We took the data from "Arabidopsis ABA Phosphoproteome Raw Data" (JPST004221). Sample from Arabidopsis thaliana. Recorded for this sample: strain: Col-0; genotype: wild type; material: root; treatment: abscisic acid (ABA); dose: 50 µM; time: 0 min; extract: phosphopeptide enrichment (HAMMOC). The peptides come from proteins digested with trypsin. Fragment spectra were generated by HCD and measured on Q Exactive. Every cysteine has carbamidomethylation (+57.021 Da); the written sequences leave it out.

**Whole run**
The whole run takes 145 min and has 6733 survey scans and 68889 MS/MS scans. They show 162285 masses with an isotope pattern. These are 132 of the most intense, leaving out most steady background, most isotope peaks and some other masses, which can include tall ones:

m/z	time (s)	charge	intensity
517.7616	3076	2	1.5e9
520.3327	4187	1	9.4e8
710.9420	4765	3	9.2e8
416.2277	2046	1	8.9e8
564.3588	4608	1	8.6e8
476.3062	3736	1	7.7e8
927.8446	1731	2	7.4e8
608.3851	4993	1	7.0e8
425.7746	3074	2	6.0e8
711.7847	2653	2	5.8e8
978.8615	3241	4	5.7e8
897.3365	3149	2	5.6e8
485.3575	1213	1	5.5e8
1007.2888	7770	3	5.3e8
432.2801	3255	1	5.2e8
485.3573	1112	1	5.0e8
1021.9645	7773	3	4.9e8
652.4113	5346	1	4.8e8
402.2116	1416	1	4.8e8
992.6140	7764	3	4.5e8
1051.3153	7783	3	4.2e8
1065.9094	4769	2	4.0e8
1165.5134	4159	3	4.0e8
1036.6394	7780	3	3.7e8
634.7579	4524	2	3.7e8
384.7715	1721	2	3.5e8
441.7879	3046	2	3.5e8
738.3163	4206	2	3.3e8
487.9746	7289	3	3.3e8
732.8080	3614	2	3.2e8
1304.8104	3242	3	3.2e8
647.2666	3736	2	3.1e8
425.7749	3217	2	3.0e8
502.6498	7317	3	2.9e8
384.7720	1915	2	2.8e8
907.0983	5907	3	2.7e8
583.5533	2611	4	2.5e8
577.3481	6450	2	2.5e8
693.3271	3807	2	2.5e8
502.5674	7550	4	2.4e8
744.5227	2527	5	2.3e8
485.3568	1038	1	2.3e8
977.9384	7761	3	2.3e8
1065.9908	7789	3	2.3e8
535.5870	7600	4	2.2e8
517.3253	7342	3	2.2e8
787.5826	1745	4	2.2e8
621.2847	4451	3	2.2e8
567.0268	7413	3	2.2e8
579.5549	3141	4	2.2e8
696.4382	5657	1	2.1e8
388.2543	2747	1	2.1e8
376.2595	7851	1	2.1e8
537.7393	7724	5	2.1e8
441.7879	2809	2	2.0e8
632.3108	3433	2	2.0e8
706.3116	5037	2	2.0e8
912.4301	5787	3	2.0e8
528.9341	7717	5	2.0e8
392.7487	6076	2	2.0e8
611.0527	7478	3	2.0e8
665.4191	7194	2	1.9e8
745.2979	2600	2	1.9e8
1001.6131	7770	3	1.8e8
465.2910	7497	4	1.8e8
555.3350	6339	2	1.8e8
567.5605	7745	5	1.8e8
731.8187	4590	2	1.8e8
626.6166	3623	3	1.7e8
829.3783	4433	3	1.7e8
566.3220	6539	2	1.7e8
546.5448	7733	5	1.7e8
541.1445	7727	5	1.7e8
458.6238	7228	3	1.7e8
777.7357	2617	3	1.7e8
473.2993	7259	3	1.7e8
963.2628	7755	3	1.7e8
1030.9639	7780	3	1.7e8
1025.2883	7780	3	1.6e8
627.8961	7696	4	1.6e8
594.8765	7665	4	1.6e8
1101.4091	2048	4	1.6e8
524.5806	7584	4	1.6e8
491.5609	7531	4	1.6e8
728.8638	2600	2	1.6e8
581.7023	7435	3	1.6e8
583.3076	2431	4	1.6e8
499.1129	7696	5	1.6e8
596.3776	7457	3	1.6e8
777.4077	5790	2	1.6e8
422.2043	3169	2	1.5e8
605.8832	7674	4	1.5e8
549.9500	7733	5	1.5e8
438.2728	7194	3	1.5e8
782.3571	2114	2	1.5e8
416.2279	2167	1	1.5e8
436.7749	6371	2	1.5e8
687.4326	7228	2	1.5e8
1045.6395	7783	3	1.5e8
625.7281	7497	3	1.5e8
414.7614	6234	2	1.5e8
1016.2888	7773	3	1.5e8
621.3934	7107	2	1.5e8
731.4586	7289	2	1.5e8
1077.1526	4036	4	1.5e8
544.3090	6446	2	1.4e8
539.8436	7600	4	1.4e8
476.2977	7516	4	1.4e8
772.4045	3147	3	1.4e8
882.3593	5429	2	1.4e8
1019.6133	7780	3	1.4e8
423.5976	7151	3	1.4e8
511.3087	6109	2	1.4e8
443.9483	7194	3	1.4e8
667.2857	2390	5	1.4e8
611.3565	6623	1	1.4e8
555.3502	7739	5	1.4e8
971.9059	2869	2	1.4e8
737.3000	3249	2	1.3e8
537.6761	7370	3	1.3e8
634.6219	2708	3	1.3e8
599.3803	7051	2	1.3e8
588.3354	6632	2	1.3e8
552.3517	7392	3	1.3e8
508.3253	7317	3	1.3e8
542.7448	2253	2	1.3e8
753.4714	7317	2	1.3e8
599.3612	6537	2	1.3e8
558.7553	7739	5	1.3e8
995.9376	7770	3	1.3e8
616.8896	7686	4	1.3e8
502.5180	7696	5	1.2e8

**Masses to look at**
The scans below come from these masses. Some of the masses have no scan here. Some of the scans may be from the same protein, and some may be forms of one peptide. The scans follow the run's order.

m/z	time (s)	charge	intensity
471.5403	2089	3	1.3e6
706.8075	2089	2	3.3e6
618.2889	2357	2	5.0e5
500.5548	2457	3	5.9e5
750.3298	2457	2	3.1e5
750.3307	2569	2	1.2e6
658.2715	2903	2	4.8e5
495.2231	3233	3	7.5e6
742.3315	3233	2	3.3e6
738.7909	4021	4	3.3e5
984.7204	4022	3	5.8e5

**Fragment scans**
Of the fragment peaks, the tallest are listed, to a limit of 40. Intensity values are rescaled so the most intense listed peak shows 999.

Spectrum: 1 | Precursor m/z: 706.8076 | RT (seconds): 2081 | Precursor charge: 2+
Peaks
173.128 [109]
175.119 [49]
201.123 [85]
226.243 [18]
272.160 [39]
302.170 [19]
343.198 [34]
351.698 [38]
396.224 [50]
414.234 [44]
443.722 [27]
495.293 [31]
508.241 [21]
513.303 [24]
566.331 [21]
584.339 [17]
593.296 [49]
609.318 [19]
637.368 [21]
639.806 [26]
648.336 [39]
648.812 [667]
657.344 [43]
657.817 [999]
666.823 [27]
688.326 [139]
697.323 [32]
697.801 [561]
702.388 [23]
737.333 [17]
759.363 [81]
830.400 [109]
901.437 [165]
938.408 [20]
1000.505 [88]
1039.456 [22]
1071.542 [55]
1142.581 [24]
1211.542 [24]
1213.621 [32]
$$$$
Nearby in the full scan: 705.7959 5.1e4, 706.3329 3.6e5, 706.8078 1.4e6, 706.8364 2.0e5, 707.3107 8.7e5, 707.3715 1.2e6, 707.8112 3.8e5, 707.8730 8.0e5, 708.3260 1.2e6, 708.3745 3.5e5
Assignments: p-H3PO4²⁺ (657.817), p-H2O²⁺ (697.801), y1 (175.119), y10-H3PO4²⁺ (593.296), a3 (272.160), y5²⁺ (351.698), y7-H3PO4²⁺ (443.722), y5 (702.388), y8-H3PO4²⁺ (508.241)
Potential peptides:
1. EGIES(+79.97)DEEIRR (99%)
From: Transcription factor HY5 (HY5, O24646)
Looks chimeric with: TVAAAVAAAPENSNK [z=2] - b2 (201.123), b4 (343.198), b5 (414.234), b6 (513.303), b7 (584.339), y6 (688.326), y7 (759.363), y8 (830.400), y9 (901.437), y10 (1000.505), y11 (1071.542), y12 (1142.581), y13 (1213.621)

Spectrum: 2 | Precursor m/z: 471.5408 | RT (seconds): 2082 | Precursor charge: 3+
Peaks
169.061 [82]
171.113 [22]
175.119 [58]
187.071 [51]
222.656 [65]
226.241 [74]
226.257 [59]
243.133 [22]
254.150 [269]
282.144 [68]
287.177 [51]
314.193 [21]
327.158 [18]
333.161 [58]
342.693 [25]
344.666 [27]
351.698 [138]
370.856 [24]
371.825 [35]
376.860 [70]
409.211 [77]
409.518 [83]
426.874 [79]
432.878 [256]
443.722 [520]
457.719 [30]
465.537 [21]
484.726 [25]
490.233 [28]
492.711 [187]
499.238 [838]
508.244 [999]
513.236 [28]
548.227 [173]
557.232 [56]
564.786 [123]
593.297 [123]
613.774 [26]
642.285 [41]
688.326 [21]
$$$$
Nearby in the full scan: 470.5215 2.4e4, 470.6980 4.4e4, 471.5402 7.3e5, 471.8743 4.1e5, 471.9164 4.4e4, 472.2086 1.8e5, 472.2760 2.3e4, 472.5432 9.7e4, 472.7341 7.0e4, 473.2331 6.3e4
Assignments: y8-H3PO4²⁺ (508.244), y7-H3PO4²⁺ (443.722), y7²⁺ (492.711), y8-H2O²⁺ (548.227), y5²⁺ (351.698), y10-H3PO4²⁺ (593.297), y9-H3PO4²⁺ (564.786), y9³⁺ (409.518), b2-H2O (169.061), y6²⁺ (409.211), b3-H2O (282.144), y3²⁺ (222.656), y1 (175.119), y8²⁺ (557.232), y4²⁺ (287.177), b2 (187.071), y10²⁺ (642.285), y8³⁺ (371.825), y9²⁺ (613.774), y5-H2O²⁺ (342.693), internal-IE (243.133), internal-GI (171.113), y2-NH3 (314.193), p-H2O³⁺ (465.537)
Potential peptides:
1. EGIES(+79.97)DEEIRR (99%)
From: Transcription factor HY5 (HY5, O24646)

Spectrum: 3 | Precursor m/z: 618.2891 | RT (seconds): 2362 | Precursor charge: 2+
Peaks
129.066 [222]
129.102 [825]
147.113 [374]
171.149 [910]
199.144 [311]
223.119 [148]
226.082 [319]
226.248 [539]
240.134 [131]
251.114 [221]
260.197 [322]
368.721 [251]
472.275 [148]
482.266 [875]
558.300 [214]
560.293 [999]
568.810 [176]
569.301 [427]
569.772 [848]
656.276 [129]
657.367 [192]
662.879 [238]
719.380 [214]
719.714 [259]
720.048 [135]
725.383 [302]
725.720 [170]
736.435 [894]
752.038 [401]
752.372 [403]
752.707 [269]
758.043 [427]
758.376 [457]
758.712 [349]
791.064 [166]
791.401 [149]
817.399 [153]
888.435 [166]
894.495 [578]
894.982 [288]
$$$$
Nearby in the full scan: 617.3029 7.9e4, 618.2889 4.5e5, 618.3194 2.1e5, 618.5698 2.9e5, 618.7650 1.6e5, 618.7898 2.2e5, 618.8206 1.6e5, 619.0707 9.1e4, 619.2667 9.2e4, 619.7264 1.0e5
Assignments: y6 (736.435), y9-H3PO4²⁺ (482.266), y1-H2O (129.102), y8 (894.495), p-H3PO4²⁺ (569.301), y1 (147.113), y2 (260.197), y6²⁺ (368.721)
Potential peptides:
1. SSS(+79.97)SAPHLEIK (55%)
2. S(+79.97)SSSAPHLEIK (30%)
3. SSSS(+79.97)APHLEIK (5%)
From: Transcription factor HY5 (HY5, O24646)

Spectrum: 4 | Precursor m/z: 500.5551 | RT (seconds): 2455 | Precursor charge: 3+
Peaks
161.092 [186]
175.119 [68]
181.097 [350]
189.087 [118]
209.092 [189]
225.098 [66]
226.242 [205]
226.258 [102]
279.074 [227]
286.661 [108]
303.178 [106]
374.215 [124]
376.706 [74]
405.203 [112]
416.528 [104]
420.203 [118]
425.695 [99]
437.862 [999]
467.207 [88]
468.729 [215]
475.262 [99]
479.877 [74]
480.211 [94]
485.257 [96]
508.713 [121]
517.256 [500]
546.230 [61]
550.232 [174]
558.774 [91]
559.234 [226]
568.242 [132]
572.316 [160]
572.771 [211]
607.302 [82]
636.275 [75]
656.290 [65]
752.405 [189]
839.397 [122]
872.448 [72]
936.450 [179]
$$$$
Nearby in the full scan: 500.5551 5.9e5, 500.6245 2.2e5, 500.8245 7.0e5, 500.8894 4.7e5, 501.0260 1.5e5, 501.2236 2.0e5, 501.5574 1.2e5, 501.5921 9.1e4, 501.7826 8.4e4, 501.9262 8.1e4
Assignments: y10³⁺ (437.862), y8²⁺ (517.256), y7²⁺ (468.729), a2 (161.092), y7 (936.450), y6 (839.397), b2 (189.087), y6²⁺ (420.203), y8-CH4SO²⁺ (485.257), y9-H3PO4²⁺ (558.774), y10-H3PO4²⁺ (607.302), y7-CH4SO (872.448), y1 (175.119), y10²⁺ (656.290)
Potential peptides:
1. TSPT(+79.97)PPPPHWM(+15.99)R (99%)
From: Polyadenylate-binding protein RBP47C' (RBP47C', Q9SX80)

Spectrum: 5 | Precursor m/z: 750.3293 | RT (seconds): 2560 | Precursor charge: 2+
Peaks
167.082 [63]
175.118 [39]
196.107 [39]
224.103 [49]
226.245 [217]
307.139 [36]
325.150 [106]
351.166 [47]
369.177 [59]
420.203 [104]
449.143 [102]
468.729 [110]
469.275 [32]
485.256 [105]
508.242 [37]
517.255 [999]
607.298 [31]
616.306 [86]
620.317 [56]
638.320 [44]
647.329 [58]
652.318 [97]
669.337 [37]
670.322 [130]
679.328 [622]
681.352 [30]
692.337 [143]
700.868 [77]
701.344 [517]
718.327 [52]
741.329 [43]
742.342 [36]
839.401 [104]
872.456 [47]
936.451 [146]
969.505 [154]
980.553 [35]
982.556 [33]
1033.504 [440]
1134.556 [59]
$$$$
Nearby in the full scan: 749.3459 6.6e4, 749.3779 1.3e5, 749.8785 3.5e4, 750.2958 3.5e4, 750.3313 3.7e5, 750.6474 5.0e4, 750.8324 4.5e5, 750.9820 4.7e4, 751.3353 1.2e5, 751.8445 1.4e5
Same neutral mass as scan 4, in a different charge state, but 2 min later. A modification may sit on another residue here, which would move the fragments between the two sites. The peaks in common include scan 4's y1, y6, y6²⁺, y7, y7²⁺ and y8²⁺.
Assignments: y8²⁺ (517.255), p-H3PO4²⁺ (701.344), y8 (1033.504), y8-CH4SO (969.505), y7 (936.451), y7²⁺ (468.729), y8-CH4SO²⁺ (485.256), y6²⁺ (420.203), y6 (839.401), b4-H2O (449.143), y10²⁺ (616.306), y9 (1134.556), b4-H3PO4 (369.177), p-CH4SO²⁺ (718.327), y7-CH4SO (872.456), p-H2O²⁺ (741.329), y1 (175.118), y5 (742.342), y10-H2O²⁺ (607.298)
Potential peptides:
1. TS(+79.97)PTPPPPHWM(+15.99)R (70%)
2. T(+79.97)SPTPPPPHWM(+15.99)R (25%)
From: Polyadenylate-binding protein RBP47C' (RBP47C', Q9SX80)

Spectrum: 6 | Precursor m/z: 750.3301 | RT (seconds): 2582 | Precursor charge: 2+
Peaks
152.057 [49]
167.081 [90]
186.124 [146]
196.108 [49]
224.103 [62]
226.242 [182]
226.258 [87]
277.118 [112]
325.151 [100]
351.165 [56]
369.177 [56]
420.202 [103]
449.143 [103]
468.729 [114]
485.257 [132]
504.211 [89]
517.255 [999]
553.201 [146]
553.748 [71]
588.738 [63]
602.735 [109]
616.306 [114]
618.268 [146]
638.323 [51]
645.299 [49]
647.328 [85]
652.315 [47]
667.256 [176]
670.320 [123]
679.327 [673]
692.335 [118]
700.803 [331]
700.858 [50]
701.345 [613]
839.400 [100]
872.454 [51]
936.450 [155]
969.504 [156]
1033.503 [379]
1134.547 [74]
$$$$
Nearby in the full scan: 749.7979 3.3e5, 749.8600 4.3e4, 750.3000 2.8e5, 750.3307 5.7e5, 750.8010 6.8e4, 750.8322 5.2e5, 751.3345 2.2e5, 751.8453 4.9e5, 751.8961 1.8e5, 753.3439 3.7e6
Same neutral mass as scan 4, in a different charge state, but 2 min later. A modification may sit on another residue here, which would move the fragments between the two sites. Shared peaks include scan 4's y6, y6²⁺, y7, y7²⁺ and y8²⁺.
Assignments: y8²⁺ (517.255), p-H3PO4²⁺ (701.345), y8 (1033.503), y8-CH4SO (969.504), y7 (936.450), y8-CH4SO²⁺ (485.257), y10²⁺ (616.306), y7²⁺ (468.729), y6²⁺ (420.202), b4-H2O (449.143), y6 (839.400), y9 (1134.547), b4-H3PO4 (369.177), y7-CH4SO (872.454), y4 (645.299)
Potential peptides:
1. TS(+79.97)PTPPPPHWM(+15.99)R (70%)
2. T(+79.97)SPTPPPPHWM(+15.99)R (25%)
From: Polyadenylate-binding protein RBP47C' (RBP47C', Q9SX80)

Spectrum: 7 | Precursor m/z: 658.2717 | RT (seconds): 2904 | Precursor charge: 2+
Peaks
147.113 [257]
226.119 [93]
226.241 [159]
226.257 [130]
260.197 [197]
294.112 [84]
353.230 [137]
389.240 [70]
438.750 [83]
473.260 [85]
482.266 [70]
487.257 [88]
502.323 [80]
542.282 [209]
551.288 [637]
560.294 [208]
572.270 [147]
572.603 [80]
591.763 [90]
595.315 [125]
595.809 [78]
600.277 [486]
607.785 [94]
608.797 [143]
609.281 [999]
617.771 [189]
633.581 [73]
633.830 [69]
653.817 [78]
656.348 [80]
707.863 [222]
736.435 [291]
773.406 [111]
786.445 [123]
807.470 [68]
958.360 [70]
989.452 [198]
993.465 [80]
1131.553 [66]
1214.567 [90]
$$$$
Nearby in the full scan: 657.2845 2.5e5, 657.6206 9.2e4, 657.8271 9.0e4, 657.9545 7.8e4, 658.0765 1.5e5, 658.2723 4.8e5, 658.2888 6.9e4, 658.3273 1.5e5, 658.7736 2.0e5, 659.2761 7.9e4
Assignments: p-H3PO4²⁺ (609.281), y6 (736.435), y1 (147.113), y2 (260.197), y8-H3PO4²⁺ (438.750), y4 (502.323), y9-H3PO4²⁺ (482.266), y3 (389.240), b9-H3PO4 (958.360), y7 (807.470)
Potential peptides:
1. S(+79.97)SSS(+79.97)APHLEIK (60%)
2. SS(+79.97)SS(+79.97)APHLEIK (30%)
3. S(+79.97)SS(+79.97)SAPHLEIK (5%)
From: Transcription factor HY5 (HY5, O24646)

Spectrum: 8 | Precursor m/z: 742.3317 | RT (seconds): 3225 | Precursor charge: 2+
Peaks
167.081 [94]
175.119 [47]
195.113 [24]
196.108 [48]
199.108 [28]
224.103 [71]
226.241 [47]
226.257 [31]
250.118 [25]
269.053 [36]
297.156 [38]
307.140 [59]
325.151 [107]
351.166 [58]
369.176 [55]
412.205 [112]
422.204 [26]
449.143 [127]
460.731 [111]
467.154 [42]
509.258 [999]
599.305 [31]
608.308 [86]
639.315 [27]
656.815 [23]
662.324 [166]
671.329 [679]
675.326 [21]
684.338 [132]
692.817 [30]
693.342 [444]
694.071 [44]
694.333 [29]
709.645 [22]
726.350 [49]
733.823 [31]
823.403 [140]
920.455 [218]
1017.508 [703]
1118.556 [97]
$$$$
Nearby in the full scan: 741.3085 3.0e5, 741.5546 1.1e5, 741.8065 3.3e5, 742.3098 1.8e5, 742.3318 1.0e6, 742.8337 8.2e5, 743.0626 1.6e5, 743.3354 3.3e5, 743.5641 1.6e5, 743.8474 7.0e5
Compared with scan 4, this peptide measures about 15.99 Da lighter. The peaks in common include scan 4's y1. Moved by the same mass, divided by the ion's charge: scan 4's y6 to 823.403, y6²⁺ to 412.205, y7 to 920.455, y7²⁺ to 460.731, y8²⁺ to 509.258.
Assignments: y8²⁺ (509.258), y8 (1017.508), p-H3PO4²⁺ (693.342), y7 (920.455), y6 (823.403), b4-H2O (449.143), y6²⁺ (412.205), y7²⁺ (460.731), y9 (1118.556), y10²⁺ (608.308), b4-H3PO4 (369.176), y5 (726.350), y1 (175.119), b4 (467.154), b2 (269.053), p-NH3²⁺ (733.823), y10-H2O²⁺ (599.305), internal-PT (199.108), internal-PP (195.113)
Potential peptides:
1. TS(+79.97)PTPPPPHWMR (80%)
2. T(+79.97)SPTPPPPHWMR (20%)
From: Polyadenylate-binding protein RBP47C' (RBP47C', Q9SX80)

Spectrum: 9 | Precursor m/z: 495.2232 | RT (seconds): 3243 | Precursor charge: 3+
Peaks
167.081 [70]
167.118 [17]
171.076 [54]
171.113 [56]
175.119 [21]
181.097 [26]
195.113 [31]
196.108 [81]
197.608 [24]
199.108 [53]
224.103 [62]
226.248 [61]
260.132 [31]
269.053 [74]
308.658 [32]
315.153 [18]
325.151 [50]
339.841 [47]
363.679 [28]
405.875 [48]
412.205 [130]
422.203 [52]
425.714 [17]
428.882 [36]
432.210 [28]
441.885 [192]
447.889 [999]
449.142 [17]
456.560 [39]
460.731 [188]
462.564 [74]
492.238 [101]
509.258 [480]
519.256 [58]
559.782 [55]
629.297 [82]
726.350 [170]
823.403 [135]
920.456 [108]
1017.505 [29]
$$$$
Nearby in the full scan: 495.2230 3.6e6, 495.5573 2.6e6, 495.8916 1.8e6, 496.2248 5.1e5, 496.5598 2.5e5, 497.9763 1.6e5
Compared with scan 4, the neutral mass is about 16.00 Da lighter. Recurring here: that scan's y1. Shifted by that mass, divided by the ion's charge: scan 4's y6 to 823.403, y6²⁺ to 412.205, y7 to 920.456, y7²⁺ to 460.731, y8²⁺ to 509.258.
Assignments: y8²⁺ (509.258), y7²⁺ (460.731), y5 (726.350), y6 (823.403), y6²⁺ (412.205), y7 (920.456), y3 (492.238), y4 (629.297), b2 (269.053), p-H3PO4³⁺ (462.564), internal-PT-CO (171.113), y9²⁺ (559.782), b2-H3PO4 (171.076), internal-PT (199.108), y10³⁺ (405.875), internal-PP (195.113), y8 (1017.505), y5²⁺ (363.679), internal-PT-H2O (181.097), y1 (175.119), y4²⁺ (315.153), internal-PP-CO (167.118), b4-H2O (449.142)
Potential peptides:
1. TS(+79.97)PTPPPPHWMR (85%)
2. T(+79.97)SPTPPPPHWMR (10%)
From: Polyadenylate-binding protein RBP47C' (RBP47C', Q9SX80)

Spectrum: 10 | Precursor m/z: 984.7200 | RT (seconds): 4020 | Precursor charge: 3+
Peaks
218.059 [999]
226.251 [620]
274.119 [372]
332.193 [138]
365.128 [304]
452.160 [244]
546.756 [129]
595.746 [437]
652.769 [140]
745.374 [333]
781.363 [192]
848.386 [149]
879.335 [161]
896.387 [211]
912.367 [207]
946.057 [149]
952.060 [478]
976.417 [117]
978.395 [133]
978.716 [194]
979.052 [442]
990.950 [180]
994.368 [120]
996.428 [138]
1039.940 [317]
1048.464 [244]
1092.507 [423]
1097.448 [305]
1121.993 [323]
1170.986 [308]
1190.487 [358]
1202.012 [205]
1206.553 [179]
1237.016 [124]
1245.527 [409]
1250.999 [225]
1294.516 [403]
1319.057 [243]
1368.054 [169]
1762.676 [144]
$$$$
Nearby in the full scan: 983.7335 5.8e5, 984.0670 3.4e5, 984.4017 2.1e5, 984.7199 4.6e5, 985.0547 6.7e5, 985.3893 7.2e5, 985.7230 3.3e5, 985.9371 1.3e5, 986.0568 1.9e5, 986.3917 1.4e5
Assignments: b2 (218.059), p-H3PO4³⁺ (952.060), p-NH3³⁺ (979.052), y10²⁺ (595.746), y10-H3PO4 (1092.507), y22-H3PO4²⁺ (1245.527), y22²⁺ (1294.516), y10 (1190.487), y20-H3PO4²⁺ (1121.993), y18²⁺ (1039.940), y20²⁺ (1170.986), y19²⁺ (1097.448), b3 (365.128), b4 (452.160), y19-H3PO4²⁺ (1048.464), y23-H3PO4²⁺ (1319.057), y21²⁺ (1250.999), y8-H3PO4 (896.387), y23³⁺ (912.367), y21-H3PO4²⁺ (1202.012), p-H2O³⁺ (978.716), y7-H3PO4 (781.363), y18-H3PO4²⁺ (990.950), y11-H3PO4 (1206.553), y23²⁺ (1368.054), y7 (879.335), b15 (1762.676), y11²⁺ (652.769), y17²⁺ (996.428), y3 (332.193), y10-H3PO4²⁺ (546.756), y8 (994.368)
Potential peptides:
1. GCFSCFDSSDDEKLNPVDES(+79.97)NHGQK (99%)
From: Serine/threonine-protein kinase PBS1 (PBS1, Q9FE20)

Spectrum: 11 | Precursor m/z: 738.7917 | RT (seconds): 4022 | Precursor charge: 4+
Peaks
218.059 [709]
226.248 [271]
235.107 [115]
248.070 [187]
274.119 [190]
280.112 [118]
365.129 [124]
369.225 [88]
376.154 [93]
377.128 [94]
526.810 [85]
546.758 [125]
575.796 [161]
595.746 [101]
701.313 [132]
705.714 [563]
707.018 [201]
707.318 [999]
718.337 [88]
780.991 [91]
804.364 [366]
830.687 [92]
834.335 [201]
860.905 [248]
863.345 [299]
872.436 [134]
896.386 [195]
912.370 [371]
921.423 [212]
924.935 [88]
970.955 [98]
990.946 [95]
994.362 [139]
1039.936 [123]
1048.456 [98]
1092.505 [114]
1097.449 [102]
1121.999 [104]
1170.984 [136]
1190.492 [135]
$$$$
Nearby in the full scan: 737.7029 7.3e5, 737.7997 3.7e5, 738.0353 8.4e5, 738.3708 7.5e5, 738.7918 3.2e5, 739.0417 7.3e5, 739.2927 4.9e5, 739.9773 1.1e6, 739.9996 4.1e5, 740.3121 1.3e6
Same neutral mass as scan 10, at another charge and at about the same time. Shared peaks include that scan's b3, y8, y10, y10²⁺, y18²⁺, y19²⁺, y20²⁺ and y23³⁺.
Assignments: b2 (218.059), y23³⁺ (912.370), y22³⁺ (863.345), y21³⁺ (834.335), y8-H3PO4 (896.386), internal-SC (248.070), y8 (994.362), y20²⁺ (1170.984), y10 (1190.492), y10-H3PO4²⁺ (546.758), b3 (365.129), y18²⁺ (1039.936), internal-FS (235.107), y10-H3PO4 (1092.505), y20-H3PO4²⁺ (1121.999), y19²⁺ (1097.449), y10²⁺ (595.746), y19-H3PO4²⁺ (1048.456), y18-H3PO4²⁺ (990.946), y20³⁺ (780.991)
Potential peptides:
1. GCFSCFDSSDDEKLNPVDES(+79.97)NHGQK (90%)
From: Serine/threonine-protein kinase PBS1 (PBS1, Q9FE20)

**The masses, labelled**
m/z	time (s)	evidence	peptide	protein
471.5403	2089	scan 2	EGIES(+79.97)DEEIRR	HY5
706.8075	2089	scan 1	EGIES(+79.97)DEEIRR	HY5
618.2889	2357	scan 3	SSS(+79.97)SAPHLEIK (site uncertain)	HY5
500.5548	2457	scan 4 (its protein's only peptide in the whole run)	TSPT(+79.97)PPPPHWM(+15.99)R	RBP47C' (rests on one peptide)
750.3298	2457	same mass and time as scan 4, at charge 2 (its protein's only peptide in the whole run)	TSPT(+79.97)PPPPHWM(+15.99)R	RBP47C' (rests on one peptide)
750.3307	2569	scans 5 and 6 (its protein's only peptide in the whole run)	TS(+79.97)PTPPPPHWM(+15.99)R (site uncertain)	RBP47C' (rests on one peptide)
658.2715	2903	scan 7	S(+79.97)SSS(+79.97)APHLEIK (site uncertain)	HY5
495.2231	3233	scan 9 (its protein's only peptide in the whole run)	TS(+79.97)PTPPPPHWMR (site uncertain)	RBP47C' (rests on one peptide)
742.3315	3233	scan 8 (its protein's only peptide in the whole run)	TS(+79.97)PTPPPPHWMR (site uncertain)	RBP47C' (rests on one peptide)
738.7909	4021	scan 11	GCFSCFDSSDDEKLNPVDES(+79.97)NHGQK	PBS1
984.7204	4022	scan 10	GCFSCFDSSDDEKLNPVDES(+79.97)NHGQK	PBS1

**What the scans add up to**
- Scans 1, 2, 3 and 7: 2 peptides of Transcription factor HY5 (HY5, O24646). These scans cover residues 21-42 of its 168 residues.